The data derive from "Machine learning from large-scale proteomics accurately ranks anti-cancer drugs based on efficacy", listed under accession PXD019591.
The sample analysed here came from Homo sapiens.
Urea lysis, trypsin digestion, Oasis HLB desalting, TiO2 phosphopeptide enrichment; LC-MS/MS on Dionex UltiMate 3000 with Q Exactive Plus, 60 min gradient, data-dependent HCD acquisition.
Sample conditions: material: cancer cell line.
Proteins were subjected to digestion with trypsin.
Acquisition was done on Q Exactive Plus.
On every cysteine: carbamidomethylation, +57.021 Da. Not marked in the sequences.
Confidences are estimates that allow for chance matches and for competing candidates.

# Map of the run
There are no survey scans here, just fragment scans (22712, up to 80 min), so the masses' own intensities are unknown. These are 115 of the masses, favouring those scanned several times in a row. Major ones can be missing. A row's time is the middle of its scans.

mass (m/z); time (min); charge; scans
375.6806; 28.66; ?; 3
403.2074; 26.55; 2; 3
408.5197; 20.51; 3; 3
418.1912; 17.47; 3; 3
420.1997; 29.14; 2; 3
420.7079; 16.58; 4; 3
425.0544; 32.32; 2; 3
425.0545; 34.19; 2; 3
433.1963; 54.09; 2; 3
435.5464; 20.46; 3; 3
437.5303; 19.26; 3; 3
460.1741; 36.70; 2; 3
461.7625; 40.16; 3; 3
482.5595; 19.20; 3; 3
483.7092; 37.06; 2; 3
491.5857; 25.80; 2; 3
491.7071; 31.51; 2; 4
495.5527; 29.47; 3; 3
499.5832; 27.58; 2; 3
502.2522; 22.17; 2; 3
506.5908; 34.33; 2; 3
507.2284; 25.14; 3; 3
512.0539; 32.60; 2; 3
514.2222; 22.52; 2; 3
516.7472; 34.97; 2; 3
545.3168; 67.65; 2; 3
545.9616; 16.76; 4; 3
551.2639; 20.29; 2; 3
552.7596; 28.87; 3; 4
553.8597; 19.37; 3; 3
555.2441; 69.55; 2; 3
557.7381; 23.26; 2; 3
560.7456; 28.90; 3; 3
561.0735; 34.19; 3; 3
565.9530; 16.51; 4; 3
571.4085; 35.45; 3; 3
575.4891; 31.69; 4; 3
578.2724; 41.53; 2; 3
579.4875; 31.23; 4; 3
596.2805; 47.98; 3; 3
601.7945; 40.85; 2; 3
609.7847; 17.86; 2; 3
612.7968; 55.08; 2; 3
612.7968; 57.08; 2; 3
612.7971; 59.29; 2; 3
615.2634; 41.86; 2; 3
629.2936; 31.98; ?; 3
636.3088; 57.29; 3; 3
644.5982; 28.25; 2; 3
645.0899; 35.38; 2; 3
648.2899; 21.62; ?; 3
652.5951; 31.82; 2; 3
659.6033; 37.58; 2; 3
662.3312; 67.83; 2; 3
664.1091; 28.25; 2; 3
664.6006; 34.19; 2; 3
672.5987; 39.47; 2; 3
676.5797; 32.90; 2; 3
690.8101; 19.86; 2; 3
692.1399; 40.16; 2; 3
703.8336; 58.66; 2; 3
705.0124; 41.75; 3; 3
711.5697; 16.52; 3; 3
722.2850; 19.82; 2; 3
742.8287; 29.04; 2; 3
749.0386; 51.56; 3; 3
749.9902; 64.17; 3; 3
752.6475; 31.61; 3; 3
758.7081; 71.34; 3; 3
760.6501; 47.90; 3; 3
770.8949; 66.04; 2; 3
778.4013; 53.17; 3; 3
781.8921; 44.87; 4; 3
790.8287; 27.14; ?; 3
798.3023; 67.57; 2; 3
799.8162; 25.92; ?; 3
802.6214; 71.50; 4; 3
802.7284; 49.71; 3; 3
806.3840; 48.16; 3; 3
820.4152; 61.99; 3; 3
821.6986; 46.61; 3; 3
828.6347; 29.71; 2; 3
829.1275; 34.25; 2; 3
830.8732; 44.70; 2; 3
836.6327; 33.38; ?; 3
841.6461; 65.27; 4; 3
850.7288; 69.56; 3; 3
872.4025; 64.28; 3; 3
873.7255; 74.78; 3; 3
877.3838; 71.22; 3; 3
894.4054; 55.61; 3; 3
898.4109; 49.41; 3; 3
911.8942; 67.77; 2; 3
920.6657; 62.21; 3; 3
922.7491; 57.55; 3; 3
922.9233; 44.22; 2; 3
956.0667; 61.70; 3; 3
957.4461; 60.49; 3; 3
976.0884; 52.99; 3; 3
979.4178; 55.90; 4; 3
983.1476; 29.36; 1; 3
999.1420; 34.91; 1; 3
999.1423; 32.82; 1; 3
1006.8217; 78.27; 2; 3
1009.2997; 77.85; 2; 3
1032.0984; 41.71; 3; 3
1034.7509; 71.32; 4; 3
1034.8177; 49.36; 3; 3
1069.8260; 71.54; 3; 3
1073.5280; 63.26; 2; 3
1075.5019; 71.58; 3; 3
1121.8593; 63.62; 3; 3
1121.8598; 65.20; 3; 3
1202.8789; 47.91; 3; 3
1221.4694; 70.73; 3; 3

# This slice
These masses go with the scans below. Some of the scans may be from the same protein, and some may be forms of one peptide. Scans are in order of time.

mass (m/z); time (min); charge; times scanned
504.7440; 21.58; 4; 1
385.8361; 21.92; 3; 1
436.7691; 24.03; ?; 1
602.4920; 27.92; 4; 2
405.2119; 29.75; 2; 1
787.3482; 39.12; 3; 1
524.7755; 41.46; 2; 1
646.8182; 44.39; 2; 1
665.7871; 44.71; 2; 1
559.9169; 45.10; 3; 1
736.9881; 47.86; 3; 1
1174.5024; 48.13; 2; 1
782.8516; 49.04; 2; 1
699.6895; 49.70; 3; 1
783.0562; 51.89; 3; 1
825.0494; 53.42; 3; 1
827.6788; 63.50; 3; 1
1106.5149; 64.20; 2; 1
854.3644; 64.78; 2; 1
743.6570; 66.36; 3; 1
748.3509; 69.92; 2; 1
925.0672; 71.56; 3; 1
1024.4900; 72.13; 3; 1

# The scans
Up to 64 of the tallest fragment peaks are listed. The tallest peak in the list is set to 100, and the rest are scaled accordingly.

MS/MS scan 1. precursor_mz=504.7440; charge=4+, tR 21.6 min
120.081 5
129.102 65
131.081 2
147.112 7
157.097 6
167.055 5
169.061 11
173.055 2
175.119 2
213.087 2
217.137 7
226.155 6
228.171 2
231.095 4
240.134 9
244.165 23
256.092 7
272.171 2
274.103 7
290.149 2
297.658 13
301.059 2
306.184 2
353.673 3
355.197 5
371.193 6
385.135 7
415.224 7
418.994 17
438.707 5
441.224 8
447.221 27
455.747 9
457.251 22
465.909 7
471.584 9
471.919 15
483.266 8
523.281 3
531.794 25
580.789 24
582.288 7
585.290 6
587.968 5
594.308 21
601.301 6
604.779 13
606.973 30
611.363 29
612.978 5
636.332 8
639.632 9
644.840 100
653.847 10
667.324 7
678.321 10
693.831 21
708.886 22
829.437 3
Peaks accounted for: 147.112 -> y1, 611.363 -> y5, 306.184 -> y5²⁺, 580.789 -> y9²⁺, 693.831 -> y11²⁺, 582.288 -> y14³⁺, 639.632 -> y16³⁺, 157.097 -> b2, 483.266 -> y8-H3PO4²⁺, 531.794 -> y9-H3PO4²⁺, 644.840 -> y11-H3PO4²⁺, 708.886 -> y12-H3PO4²⁺, 129.102 -> a2, 173.055 -> internal-GD, 213.087 -> internal-TE-H2O, 226.155 -> internal-KP, 231.095 -> internal-TE, 256.092 -> internal-GDT-H2O, 274.103 -> internal-GDT, 355.197 -> internal-EKP
Candidates, best first:
1. VGDTEKPEPERS[Phospho]PPNRK (very high, 99%)

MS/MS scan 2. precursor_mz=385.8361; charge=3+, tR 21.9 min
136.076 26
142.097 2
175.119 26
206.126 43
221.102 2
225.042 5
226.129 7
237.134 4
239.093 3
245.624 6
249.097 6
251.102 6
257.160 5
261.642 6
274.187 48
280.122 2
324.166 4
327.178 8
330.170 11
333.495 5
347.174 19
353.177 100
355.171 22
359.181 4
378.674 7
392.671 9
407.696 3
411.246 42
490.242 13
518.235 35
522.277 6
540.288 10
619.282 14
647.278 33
Peaks accounted for: 175.119 -> y1, 274.187 -> y2, 411.246 -> y3, 206.126 -> y3²⁺, 540.288 -> y4, 330.170 -> y7³⁺, 257.160 -> y2-NH3, 522.277 -> y4-H2O, 261.642 -> y4-H2O²⁺, 407.696 -> y6-H2O²⁺, 226.129 -> b2-H3PO4, 355.171 -> b3-H3PO4, 518.235 -> b4-H3PO4, 647.278 -> b5-H3PO4, 392.671 -> b6-H3PO4²⁺, 353.177 -> precursor-H3PO4³⁺, 237.134 -> internal-HV, 136.076 -> immonium Y
Candidates, best first:
1. S[Phospho]REYEHVR (very high, 99%)

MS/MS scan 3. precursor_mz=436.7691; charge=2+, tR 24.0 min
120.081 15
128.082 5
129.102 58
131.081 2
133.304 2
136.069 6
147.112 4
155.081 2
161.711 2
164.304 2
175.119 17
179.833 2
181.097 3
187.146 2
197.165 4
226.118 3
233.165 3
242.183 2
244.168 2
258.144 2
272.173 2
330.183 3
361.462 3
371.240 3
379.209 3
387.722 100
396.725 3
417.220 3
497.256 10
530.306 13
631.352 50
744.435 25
Peaks accounted for: 175.119 -> y1, 417.220 -> y3, 530.306 -> y4, 631.352 -> y5, 744.435 -> y6, 242.183 -> b2
Candidates, best first:
1. KLTIQNR (high, 95%)
2. KITIQNR (very low, 5%)
I/L variants: identical fragment masses.

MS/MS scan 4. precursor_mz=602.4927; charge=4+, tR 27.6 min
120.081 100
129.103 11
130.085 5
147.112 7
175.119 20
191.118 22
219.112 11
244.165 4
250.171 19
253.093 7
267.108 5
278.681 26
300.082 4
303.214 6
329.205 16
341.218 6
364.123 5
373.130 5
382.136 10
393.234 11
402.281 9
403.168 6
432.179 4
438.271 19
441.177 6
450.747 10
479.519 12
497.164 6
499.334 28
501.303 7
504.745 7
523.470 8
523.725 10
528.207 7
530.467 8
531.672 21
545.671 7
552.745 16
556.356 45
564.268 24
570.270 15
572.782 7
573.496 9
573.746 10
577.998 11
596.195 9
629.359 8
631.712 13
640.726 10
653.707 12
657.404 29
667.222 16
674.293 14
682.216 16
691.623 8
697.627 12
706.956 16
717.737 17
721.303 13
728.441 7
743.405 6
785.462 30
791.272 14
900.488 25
Peaks accounted for: none
Candidates, best first: unidentified

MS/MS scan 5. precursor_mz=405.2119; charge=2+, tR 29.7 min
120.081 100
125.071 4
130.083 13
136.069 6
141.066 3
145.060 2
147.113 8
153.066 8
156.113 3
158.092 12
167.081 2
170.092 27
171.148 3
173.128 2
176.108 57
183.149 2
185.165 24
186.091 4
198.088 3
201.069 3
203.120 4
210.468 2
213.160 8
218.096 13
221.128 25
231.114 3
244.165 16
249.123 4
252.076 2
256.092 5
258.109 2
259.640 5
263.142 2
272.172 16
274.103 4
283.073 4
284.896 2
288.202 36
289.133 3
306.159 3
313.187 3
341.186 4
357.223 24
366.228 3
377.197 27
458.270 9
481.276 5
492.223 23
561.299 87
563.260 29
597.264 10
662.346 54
Peaks accounted for: none
Candidates, best first: unidentified

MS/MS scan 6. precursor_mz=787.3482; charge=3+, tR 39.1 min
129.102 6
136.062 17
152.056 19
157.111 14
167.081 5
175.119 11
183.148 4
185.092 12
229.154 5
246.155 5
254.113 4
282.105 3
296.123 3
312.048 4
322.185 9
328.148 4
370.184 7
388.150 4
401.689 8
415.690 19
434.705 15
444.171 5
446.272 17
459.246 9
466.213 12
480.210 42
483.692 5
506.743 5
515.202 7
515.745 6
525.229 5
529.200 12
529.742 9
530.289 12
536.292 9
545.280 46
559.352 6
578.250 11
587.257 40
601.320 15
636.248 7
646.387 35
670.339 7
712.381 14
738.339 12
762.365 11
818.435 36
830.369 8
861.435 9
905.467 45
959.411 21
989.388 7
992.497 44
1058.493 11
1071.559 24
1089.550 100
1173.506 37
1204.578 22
Peaks accounted for: 175.119 -> y1, 246.155 -> y2, 446.272 -> y4, 559.352 -> y5, 646.387 -> y6, 818.435 -> y8, 905.467 -> y9, 992.497 -> y10, 1089.550 -> y11, 545.280 -> y11²⁺, 1204.578 -> y12, 322.185 -> b3, 459.246 -> b4, 601.320 -> b6, 529.200 -> b9²⁺, 636.248 -> b11²⁺, 670.339 -> b7-H3PO4, 830.369 -> b8-H3PO4, 415.690 -> b8-H3PO4²⁺, 959.411 -> b9-H3PO4, 480.210 -> b9-H3PO4²⁺, 529.742 -> b10-H3PO4²⁺, 1173.506 -> b11-H3PO4, 587.257 -> b11-H3PO4²⁺, 167.081 -> internal-PS-H2O, 185.092 -> internal-PS, 444.171 -> internal-PSSGD
Candidates, best first:
1. ALHHAAS[Phospho]CEVDPSSGDSISLAR (very high, 99%)

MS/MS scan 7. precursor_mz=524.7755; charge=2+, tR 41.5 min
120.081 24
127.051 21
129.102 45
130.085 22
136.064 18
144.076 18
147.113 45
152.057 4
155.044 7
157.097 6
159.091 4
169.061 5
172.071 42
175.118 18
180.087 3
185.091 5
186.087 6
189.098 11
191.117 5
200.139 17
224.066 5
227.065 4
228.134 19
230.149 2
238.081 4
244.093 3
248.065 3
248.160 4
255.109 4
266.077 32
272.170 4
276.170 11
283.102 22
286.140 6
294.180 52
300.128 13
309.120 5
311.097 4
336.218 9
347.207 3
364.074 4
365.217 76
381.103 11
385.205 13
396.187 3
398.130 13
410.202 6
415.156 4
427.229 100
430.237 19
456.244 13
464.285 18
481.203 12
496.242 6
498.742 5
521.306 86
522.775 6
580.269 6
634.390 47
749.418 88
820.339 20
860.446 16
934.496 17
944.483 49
Peaks accounted for: 147.113 -> y1, 294.180 -> y2, 365.217 -> y3, 464.285 -> y4, 521.306 -> y5, 634.390 -> y6, 749.418 -> y7, 934.496 -> y9, 172.071 -> b2, 300.128 -> b3, 415.156 -> b4, 129.102 -> y1-H2O, 130.085 -> y1-NH3, 276.170 -> y2-H2O, 347.207 -> y3-H2O, 860.446 -> y8-NH3, 430.237 -> y8-H2O²⁺, 155.044 -> b2-NH3, 283.102 -> b3-NH3, 398.130 -> b4-NH3, 144.076 -> a2, 157.097 -> internal-GV, 186.087 -> internal-GQ, 228.134 -> internal-GVA, 244.093 -> internal-QD, 286.140 -> internal-DLG, 385.205 -> internal-DLGV, 120.081 -> immonium F
Candidates, best first:
1. NGQDLGVAFK (very high, 99%)

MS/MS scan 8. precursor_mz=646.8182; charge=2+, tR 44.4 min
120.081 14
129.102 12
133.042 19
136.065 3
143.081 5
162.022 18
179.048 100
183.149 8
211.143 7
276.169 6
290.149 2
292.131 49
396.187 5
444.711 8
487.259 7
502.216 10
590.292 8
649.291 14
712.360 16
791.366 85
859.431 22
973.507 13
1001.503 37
Peaks accounted for: 179.048 -> y1, 292.131 -> y2, 143.081 -> b2, 290.149 -> b3, 590.292 -> b6, 791.366 -> b9, 396.187 -> b9²⁺, 444.711 -> b10²⁺, 1001.503 -> b11, 973.507 -> a11, 183.149 -> internal-PL-CO, 211.143 -> internal-PL, 276.169 -> internal-FK, 120.081 -> immonium F, 133.042 -> immonium C(cam)
Candidates, best first:
1. AAFKGDSGGPLLC (very high, 99%)

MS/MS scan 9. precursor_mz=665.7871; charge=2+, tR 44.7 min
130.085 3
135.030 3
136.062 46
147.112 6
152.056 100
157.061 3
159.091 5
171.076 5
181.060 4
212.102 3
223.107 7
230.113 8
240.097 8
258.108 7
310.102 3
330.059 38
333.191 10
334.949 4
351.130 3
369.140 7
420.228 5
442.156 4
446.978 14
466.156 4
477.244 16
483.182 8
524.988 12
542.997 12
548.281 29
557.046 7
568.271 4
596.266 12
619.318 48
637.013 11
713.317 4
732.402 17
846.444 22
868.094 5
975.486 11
Peaks accounted for: 147.112 -> y1, 333.191 -> y2, 420.228 -> y3, 477.244 -> y4, 548.281 -> y5, 619.318 -> y6, 732.402 -> y7, 846.444 -> y8, 975.486 -> y9, 130.085 -> y1-NH3, 157.061 -> b2-H3PO4, 258.108 -> b3-H3PO4, 159.091 -> immonium W
Candidates, best first:
1. SS[Phospho]TENLAAGSWK (low, 55%)
2. S[Phospho]STENLAAGSWK (low, 40%)
3. SST[Phospho]ENLAAGSWK (very low, 5%)
The doubt is over which residue is modified.

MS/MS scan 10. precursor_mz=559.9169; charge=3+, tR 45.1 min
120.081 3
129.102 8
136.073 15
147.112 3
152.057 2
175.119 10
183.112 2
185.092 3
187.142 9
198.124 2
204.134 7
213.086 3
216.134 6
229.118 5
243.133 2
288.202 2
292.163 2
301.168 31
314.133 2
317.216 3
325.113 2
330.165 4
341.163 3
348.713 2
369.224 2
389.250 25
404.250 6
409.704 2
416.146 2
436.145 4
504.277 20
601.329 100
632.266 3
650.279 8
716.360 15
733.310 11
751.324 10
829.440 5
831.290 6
Peaks accounted for: 175.119 -> y1, 288.202 -> y2, 389.250 -> y3, 504.277 -> y4, 601.329 -> y5, 301.168 -> y5²⁺, 716.360 -> y6, 829.440 -> y7, 216.134 -> b2, 292.163 -> y5-H2O²⁺, 198.124 -> b2-H2O, 650.279 -> b6-H3PO4, 751.324 -> b7-H3PO4, 831.290 -> b7-H2O, 416.146 -> b7-H2O²⁺, 185.092 -> internal-DP-CO, 213.086 -> internal-DP, 229.118 -> internal-LD, 314.133 -> internal-PDT, 330.165 -> internal-TLD, 136.073 -> immonium Y
Candidates, best first:
1. SKSDS[Phospho]YTLDPDTLR (low, 55%)
2. SKS[Phospho]DSYTLDPDTLR (very low, 35%)
3. S[Phospho]KSDSYTLDPDTLR (very low, 5%)
The doubt is over which residue is modified.

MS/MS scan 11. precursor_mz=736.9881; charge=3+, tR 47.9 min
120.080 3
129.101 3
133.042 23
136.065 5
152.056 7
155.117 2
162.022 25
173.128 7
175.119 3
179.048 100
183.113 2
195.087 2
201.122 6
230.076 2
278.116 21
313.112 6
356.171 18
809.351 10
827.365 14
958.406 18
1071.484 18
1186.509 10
Peaks accounted for: 179.048 -> y1, 278.116 -> y2, 356.171 -> b3, 827.365 -> b8, 958.406 -> b9, 1071.484 -> b10, 1186.509 -> b11, 809.351 -> b8-H2O, 173.128 -> internal-TV-CO, 183.113 -> internal-TV-H2O, 201.122 -> internal-TV, 230.076 -> internal-ND, 120.080 -> immonium F, 133.042 -> immonium C(cam)
Candidates, best first:
1. FAHPADSTMIDTNDNTVTVC (high, 90%)

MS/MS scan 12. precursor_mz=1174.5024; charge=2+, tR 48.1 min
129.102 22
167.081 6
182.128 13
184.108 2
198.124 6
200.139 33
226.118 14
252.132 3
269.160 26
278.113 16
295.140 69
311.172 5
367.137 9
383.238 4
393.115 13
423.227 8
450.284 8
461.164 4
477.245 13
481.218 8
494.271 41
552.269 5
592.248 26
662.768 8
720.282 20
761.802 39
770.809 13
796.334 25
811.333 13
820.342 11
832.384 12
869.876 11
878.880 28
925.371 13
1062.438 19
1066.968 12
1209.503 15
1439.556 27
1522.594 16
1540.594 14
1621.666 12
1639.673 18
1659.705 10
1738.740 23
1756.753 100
Peaks accounted for: 832.384 -> y7, 1659.705 -> y14, 1756.753 -> y15, 878.880 -> y15²⁺, 200.139 -> b2, 367.137 -> b3, 592.248 -> b5, 1738.740 -> y15-H2O, 869.876 -> y15-H2O²⁺, 182.128 -> b2-H2O, 269.160 -> b3-H3PO4, 494.271 -> b5-H3PO4, 1066.968 -> b19-H3PO4²⁺, 198.124 -> internal-PQ-CO, 226.118 -> internal-PQ, 393.115 -> internal-S[Phospho]PQ, 423.227 -> internal-PPVE, 552.269 -> internal-PPVEE
Candidates, best first:
1. AKS[Phospho]PQPPVEEEDEHFDDTVV (high, 90%)

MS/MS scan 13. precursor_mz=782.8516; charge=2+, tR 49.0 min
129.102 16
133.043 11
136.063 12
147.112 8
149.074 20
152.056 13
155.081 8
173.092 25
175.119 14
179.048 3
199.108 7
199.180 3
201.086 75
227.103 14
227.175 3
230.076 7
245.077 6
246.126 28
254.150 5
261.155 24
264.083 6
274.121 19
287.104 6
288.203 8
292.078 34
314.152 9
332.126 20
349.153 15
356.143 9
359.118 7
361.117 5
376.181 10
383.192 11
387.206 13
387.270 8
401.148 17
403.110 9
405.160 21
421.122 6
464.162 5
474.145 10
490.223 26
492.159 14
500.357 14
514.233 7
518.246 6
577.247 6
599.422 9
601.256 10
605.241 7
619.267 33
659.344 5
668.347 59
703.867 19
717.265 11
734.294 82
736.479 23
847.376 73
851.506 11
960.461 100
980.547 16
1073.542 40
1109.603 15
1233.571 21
Peaks accounted for: 147.112 -> y1, 261.155 -> y2, 376.181 -> y3, 490.223 -> y4, 619.267 -> y5, 734.294 -> y6, 847.376 -> y7, 960.461 -> y8, 1073.542 -> y9, 1233.571 -> y10, 201.086 -> b2, 332.126 -> b3, 492.159 -> b4, 605.241 -> b5, 129.102 -> y1-H2O, 601.256 -> y5-H2O, 717.265 -> y6-NH3, 474.145 -> b4-H2O, 173.092 -> a2, 464.162 -> a4, 577.247 -> a5, 199.180 -> internal-IL-CO, 227.175 -> internal-IL, 230.076 -> internal-ND, 245.077 -> internal-DE, 246.126 -> internal-CI-CO, 264.083 -> internal-MC-CO, 274.121 -> internal-CI, 292.078 -> internal-MC, 359.118 -> internal-DEN, 387.206 -> internal-CIL, 403.110 -> internal-EMC-H2O, 405.160 -> internal-MCI, 421.122 -> internal-EMC, 518.246 -> internal-MCIL, 133.043 -> immonium C(cam)
Candidates, best first:
1. AEMCILIDENDNK (very high, 99%)

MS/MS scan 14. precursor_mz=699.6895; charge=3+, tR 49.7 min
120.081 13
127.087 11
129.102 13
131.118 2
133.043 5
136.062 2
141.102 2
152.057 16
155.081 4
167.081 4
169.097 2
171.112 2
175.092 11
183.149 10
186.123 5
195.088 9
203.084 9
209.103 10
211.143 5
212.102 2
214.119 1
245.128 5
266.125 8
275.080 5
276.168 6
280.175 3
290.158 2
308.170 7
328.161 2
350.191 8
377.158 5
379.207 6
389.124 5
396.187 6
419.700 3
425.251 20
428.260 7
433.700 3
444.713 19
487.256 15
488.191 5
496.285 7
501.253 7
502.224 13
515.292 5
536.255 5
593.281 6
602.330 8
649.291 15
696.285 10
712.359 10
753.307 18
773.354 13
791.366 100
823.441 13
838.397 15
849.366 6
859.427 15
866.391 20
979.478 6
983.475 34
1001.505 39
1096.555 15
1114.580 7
Against scan 8, this peptide measures about 804.42 Da heavier. Shared peaks include scan 8's b9, b9²⁺, b10²⁺ and b11. Shifted by that mass: that scan's y1 to 983.475 (y9 here), y2 to 1096.555 (y10 here).
Peaks accounted for: 425.251 -> y4, 496.285 -> y5, 823.441 -> y8, 983.475 -> y9, 1096.555 -> y10, 791.366 -> b9, 396.187 -> b9²⁺, 444.713 -> b10²⁺, 1001.505 -> b11, 501.253 -> b11²⁺, 1114.580 -> b12, 773.354 -> b9-H2O, 127.087 -> internal-GP-CO, 155.081 -> internal-GP, 171.112 -> internal-VA, 183.149 -> internal-PL-CO, 186.123 -> internal-KG, 195.088 -> internal-HG, 209.103 -> internal-AH, 211.143 -> internal-PL, 212.102 -> internal-GGP, 214.119 -> internal-NV, 266.125 -> internal-AHG, 275.080 -> internal-CN, 276.168 -> internal-FK, 308.170 -> internal-VAH, 328.161 -> internal-NNV, 379.207 -> internal-AHGI, 389.124 -> internal-CNN, 488.191 -> internal-CNNV, 120.081 -> immonium F, 133.043 -> immonium C(cam)
Candidates, best first:
1. AAFKGDSGGPLLCNNVAHGIV (high, 90%)

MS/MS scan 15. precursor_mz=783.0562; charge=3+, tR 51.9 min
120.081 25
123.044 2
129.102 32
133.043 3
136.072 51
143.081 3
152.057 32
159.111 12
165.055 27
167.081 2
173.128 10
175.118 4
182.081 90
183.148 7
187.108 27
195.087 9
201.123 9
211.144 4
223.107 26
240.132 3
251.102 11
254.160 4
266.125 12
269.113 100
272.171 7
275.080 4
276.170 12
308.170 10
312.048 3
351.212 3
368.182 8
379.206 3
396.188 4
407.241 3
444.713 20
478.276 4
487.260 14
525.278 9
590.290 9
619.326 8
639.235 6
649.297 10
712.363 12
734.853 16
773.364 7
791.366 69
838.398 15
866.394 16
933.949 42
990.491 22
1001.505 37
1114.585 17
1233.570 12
Relative to scan 14, this peptide measures about 250.10 Da heavier. The peaks in common include that scan's b9, b9²⁺, b10²⁺, b11 and b12. Moved by the same mass: scan 14's y9 to 1233.570 (y11 here).
Peaks accounted for: 182.081 -> y1, 269.113 -> y2, 368.182 -> y3, 1233.570 -> y11, 143.081 -> b2, 590.290 -> b6, 791.366 -> b9, 396.188 -> b9²⁺, 444.713 -> b10²⁺, 1001.505 -> b11, 1114.585 -> b12, 933.949 -> b19²⁺, 990.491 -> b20²⁺, 251.102 -> y2-H2O, 773.364 -> b9-H2O, 159.111 -> internal-VS-CO, 183.148 -> internal-PL-CO, 187.108 -> internal-VS, 195.087 -> internal-HG, 211.144 -> internal-PL, 266.125 -> internal-AHG, 275.080 -> internal-CN, 276.170 -> internal-FK, 308.170 -> internal-VAH, 379.206 -> internal-AHGI, 407.241 -> internal-HGIV, 120.081 -> immonium F, 133.043 -> immonium C(cam)
Candidates, best first:
1. AAFKGDSGGPLLCNNVAHGIVSY (high, 90%)

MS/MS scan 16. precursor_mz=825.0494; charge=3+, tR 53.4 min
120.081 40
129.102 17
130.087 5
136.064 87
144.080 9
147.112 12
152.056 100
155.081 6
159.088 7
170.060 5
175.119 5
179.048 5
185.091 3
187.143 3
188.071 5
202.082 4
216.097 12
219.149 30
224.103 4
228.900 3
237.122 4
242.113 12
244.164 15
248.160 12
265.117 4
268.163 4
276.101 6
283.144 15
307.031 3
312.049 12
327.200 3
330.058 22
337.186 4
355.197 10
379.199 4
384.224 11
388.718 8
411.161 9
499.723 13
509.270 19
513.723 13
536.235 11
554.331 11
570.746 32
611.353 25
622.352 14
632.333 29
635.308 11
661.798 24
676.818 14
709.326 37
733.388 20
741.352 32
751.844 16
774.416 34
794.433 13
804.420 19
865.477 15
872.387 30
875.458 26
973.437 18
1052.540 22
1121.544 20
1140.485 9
Peaks accounted for: 147.112 -> y1, 244.164 -> y2, 411.161 -> y3, 709.326 -> y7, 872.387 -> y8, 973.437 -> y9, 268.163 -> b3, 355.197 -> b4, 622.352 -> b7, 794.433 -> b9, 865.477 -> b10, 129.102 -> y1-H2O, 130.087 -> y1-NH3, 384.224 -> y4-H3PO4, 554.331 -> y6-H3PO4, 611.353 -> y7-H3PO4, 774.416 -> y8-H3PO4, 875.458 -> y9-H3PO4, 337.186 -> b4-H2O, 327.200 -> a4, 224.103 -> internal-PGS-H2O, 242.113 -> internal-PGS, 509.270 -> internal-PGSPAV
Candidates, best first:
1. IPGSPAVTAASSNTDMTYGGLAS[Phospho]PK (very high, 99%)

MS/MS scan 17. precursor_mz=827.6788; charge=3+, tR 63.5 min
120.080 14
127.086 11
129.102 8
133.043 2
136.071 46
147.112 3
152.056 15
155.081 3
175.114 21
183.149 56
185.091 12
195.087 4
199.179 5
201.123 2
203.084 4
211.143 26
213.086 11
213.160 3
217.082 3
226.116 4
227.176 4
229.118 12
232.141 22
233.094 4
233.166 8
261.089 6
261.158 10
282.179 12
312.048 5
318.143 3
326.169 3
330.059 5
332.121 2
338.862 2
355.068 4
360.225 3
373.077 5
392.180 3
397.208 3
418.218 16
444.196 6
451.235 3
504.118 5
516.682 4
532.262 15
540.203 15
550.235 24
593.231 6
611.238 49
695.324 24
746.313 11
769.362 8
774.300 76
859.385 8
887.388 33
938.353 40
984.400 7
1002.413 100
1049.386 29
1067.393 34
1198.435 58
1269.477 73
Peaks accounted for: 232.141 -> y2, 418.218 -> y3, 532.262 -> y4, 695.324 -> y5, 938.353 -> y6, 1067.393 -> y7, 1198.435 -> y8, 1269.477 -> y9, 195.087 -> b2, 540.203 -> b5, 611.238 -> b6, 774.300 -> b7, 887.388 -> b8, 444.196 -> b8²⁺, 1002.413 -> b9, 550.235 -> b10²⁺, 1049.386 -> y7-H2O, 593.231 -> b6-H2O, 984.400 -> b9-H2O, 746.313 -> a7, 183.149 -> internal-PI-CO, 185.091 -> internal-DP-CO, 201.123 -> internal-ID-CO, 203.084 -> internal-AM, 211.143 -> internal-PI, 213.086 -> internal-DP, 217.082 -> internal-SE, 229.118 -> internal-ID, 233.094 -> internal-ME-CO, 261.089 -> internal-ME, 282.179 -> internal-PIA, 326.169 -> internal-IDP, 355.068 -> internal-EY[Phospho]-H2O, 373.077 -> internal-EY[Phospho], 392.180 -> internal-YID, 397.208 -> internal-DPIA, 504.118 -> internal-MEY[Phospho]
Candidates, best first:
1. HGSEEAYIDPIAMEY[Phospho]YNWGR (very high, 98%)

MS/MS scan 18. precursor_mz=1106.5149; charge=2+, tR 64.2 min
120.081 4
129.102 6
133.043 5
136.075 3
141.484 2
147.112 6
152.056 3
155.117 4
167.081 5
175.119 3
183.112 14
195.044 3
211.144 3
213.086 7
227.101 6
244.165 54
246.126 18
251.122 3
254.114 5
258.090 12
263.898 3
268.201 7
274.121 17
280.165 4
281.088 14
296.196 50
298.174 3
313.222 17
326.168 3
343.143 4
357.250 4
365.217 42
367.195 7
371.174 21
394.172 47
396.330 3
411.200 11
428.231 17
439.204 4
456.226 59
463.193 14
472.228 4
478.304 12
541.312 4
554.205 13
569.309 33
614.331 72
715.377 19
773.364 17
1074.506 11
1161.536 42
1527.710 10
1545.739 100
Peaks accounted for: 147.112 -> y1, 244.165 -> y2, 357.250 -> y3, 614.331 -> y5, 715.377 -> y6, 1074.506 -> y9, 1161.536 -> y10, 1545.739 -> y14, 773.364 -> y14²⁺, 281.088 -> b2, 394.172 -> b3, 554.205 -> b4, 129.102 -> y1-H2O, 1527.710 -> y14-H2O, 183.112 -> b2-H3PO4, 296.196 -> b3-H3PO4, 456.226 -> b4-H3PO4, 569.309 -> b5-H3PO4, 211.144 -> internal-LP, 246.126 -> internal-LC-CO, 258.090 -> internal-PC, 274.121 -> internal-LC, 280.165 -> internal-LPS-H2O, 298.174 -> internal-LPS, 371.174 -> internal-CLP, 133.043 -> immonium C(cam)
Candidates, best first:
1. S[Phospho]LLCLPSSISCAQTPCIPK (very high, 99%)

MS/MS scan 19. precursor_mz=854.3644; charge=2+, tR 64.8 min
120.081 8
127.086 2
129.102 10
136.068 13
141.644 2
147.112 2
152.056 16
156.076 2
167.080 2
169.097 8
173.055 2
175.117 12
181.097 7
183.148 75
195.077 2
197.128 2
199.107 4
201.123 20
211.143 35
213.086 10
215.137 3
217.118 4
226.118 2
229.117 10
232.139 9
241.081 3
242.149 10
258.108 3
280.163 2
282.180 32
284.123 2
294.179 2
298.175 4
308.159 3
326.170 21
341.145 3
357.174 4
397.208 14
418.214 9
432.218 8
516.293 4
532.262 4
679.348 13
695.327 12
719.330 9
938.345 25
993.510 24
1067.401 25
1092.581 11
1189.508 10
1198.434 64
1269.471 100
Against scan 17, the neutral mass is about 773.30 Da lighter. The peaks in common include that scan's y2, y3, y4, y5, y6, y7, y8 and y9. Moved by the same mass: scan 17's b9 to 229.117 (b2 here).
Peaks accounted for: 175.117 -> y1, 232.139 -> y2, 418.214 -> y3, 532.262 -> y4, 695.327 -> y5, 938.345 -> y6, 1067.401 -> y7, 1198.434 -> y8, 1269.471 -> y9, 229.117 -> b2, 326.170 -> b3, 308.159 -> b3-H2O, 201.123 -> a2, 298.175 -> a3, 183.148 -> internal-PI-CO, 211.143 -> internal-PI, 213.086 -> internal-DP, 282.180 -> internal-PIA, 397.208 -> internal-DPIA
Candidates, best first:
1. IDPIAMEY[Phospho]YNWGR (high, 95%)

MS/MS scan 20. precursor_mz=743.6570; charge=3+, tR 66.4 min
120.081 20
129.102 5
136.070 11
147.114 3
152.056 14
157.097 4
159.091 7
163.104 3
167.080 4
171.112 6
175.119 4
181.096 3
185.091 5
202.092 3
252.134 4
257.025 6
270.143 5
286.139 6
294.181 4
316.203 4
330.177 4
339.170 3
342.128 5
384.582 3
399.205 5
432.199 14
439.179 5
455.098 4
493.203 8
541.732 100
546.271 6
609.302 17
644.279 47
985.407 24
Peaks accounted for: 175.119 -> y1, 432.199 -> y3, 644.279 -> y5, 985.407 -> y8, 493.203 -> y8²⁺, 541.732 -> y9²⁺, 270.143 -> b3-H2O, 157.097 -> internal-PS-CO, 167.080 -> internal-PS-H2O, 185.091 -> internal-PS, 342.128 -> internal-PED, 439.179 -> internal-PPED, 120.081 -> immonium F
Candidates, best first:
1. LSSLFFST[Phospho]PSPPEDPDCPR (low, 40%)
2. LSSLFFSTPS[Phospho]PPEDPDCPR (very low, 20%)
3. LSSLFFS[Phospho]TPSPPEDPDCPR (very low, 15%)
4. LSS[Phospho]LFFSTPSPPEDPDCPR (very low, 5%)
5. none of these (very low, 20%)
The doubt is over which residue is modified.

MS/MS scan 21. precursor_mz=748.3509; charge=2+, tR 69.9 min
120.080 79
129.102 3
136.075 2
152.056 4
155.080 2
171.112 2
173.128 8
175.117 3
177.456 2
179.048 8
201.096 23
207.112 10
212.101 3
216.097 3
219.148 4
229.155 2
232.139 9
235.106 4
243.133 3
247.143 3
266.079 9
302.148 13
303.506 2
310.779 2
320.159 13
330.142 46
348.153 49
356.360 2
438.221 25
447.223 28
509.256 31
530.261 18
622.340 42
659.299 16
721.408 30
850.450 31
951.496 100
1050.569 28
Peaks accounted for: 175.117 -> y1, 232.139 -> y2, 348.153 -> b3, 447.223 -> b4, 438.221 -> y4-H3PO4, 509.256 -> y5-H3PO4, 622.340 -> y6-H3PO4, 721.408 -> y7-H3PO4, 850.450 -> y8-H3PO4, 951.496 -> y9-H3PO4, 1050.569 -> y10-H3PO4, 330.142 -> b3-H2O, 530.261 -> b5-H2O, 659.299 -> b6-H2O, 320.159 -> a3, 207.112 -> internal-SF-CO, 219.148 -> internal-FV-CO, 235.106 -> internal-SF, 247.143 -> internal-FV, 120.080 -> immonium F
Candidates, best first:
1. [Acetyl]-ASFVTEVLAHS[Phospho]GR (very high, 99%)

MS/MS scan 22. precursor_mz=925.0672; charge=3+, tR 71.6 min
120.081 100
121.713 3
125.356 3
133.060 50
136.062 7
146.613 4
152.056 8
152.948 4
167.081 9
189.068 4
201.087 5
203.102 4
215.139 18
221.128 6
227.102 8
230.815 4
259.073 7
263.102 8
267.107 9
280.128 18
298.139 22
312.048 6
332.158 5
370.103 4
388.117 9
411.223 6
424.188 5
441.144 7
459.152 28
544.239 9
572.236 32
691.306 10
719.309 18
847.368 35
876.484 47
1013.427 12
Peaks accounted for: none
Candidates, best first: none found

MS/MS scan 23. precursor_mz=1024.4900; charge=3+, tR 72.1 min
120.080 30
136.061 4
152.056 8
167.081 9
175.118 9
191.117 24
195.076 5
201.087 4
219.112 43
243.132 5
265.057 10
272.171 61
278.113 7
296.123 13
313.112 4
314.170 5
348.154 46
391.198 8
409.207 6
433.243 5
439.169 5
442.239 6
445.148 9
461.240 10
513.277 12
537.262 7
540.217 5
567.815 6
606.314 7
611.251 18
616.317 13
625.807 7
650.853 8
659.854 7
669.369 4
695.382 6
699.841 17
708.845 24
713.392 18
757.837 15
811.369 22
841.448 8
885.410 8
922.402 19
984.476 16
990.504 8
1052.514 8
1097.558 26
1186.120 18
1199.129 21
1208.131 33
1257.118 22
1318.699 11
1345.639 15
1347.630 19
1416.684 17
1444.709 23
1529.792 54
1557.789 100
Peaks accounted for: 175.118 -> y1, 272.171 -> y2, 439.169 -> y3, 540.217 -> y4, 611.251 -> y5, 811.369 -> y7, 1052.514 -> y9, 625.807 -> y11²⁺, 757.837 -> y13²⁺, 219.112 -> b2, 348.154 -> b3, 461.240 -> b4, 990.504 -> b8, 1345.639 -> b11, 1444.709 -> b12, 1557.789 -> b13, 442.239 -> y4-H3PO4, 513.277 -> y5-H3PO4, 713.392 -> y7-H3PO4, 841.448 -> y8-H3PO4, 922.402 -> y8-NH3, 1416.684 -> y13-H3PO4, 708.845 -> y13-H3PO4²⁺, 1257.118 -> y22-H3PO4²⁺, 191.117 -> a2, 433.243 -> a4, 1529.792 -> a13, 201.087 -> internal-AE, 243.132 -> internal-EL, 265.057 -> internal-PS[Phospho], 314.170 -> internal-AEL, 120.080 -> immonium F
Candidates, best first:
1. FAELPEFRPEEVLPS[Phospho]PTLQSLATS[Phospho]PR (high, 95%)

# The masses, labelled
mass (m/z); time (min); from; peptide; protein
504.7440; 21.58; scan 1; VGDTEKPEPERS[Phospho]PPNRK; C9orf78
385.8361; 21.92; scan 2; S[Phospho]REYEHVR; STK10
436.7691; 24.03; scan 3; KLTIQNR; RPL12 (or a close relative)
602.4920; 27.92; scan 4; unknown; -
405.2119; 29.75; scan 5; unknown; -
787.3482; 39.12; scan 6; ALHHAAS[Phospho]CEVDPSSGDSISLAR; CAMSAP1
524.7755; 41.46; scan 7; NGQDLGVAFK; HNRNPU
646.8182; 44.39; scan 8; AAFKGDSGGPLLC; CTSG
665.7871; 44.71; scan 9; SS[Phospho]TENLAAGSWK (site uncertain); RAB11FIP1
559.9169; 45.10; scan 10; SKSDS[Phospho]YTLDPDTLR (site uncertain); MYCBP2
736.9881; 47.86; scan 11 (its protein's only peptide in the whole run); FAHPADSTMIDTNDNTVTVC; MBNL1 (rests on one peptide)
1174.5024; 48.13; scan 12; AKS[Phospho]PQPPVEEEDEHFDDTVV; HNRNPU
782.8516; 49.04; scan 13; AEMCILIDENDNK; IDI1
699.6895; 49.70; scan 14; AAFKGDSGGPLLCNNVAHGIV; CTSG
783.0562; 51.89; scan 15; AAFKGDSGGPLLCNNVAHGIVSY; CTSG
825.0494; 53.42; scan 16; IPGSPAVTAASSNTDMTYGGLAS[Phospho]PK; MYCBP2
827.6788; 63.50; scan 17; HGSEEAYIDPIAMEY[Phospho]YNWGR; LAT2
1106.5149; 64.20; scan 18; S[Phospho]LLCLPSSISCAQTPCIPK; IL16
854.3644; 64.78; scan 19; IDPIAMEY[Phospho]YNWGR; LAT2
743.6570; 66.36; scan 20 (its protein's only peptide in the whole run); LSSLFFST[Phospho]PSPPEDPDCPR (only a guess); TP53INP2, if the peptide is right (rests on one peptide)
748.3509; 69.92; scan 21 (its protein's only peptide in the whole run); [Acetyl]-ASFVTEVLAHS[Phospho]GR; ZW10 (rests on one peptide)
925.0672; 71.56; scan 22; unknown; -
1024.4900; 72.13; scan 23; FAELPEFRPEEVLPS[Phospho]PTLQSLATS[Phospho]PR; CIC

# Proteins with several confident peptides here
- Scans 7 and 12: 2 peptides of Heterogeneous nuclear ribonucleoprotein U (HNRNPU, Q00839). These scans cover residues 269-288 and 424-433 of its 825 residues.
- Scans 8, 14 and 15: 3 peptides of Cathepsin G (CTSG, P08311). These scans cover residues 195-217 of its 255 residues.
- Scans 10 and 16: 2 peptides of E3 ubiquitin-protein ligase MYCBP2 (MYCBP2, O75592). These scans cover residues 2331-2355 and 2869-2882 of its 4678 residues.
- Scans 17 and 19: 2 peptides of Linker for activation of T-cells family member 2 (LAT2, Q9GZY6). These scans cover residues 104-123 of its 243 residues.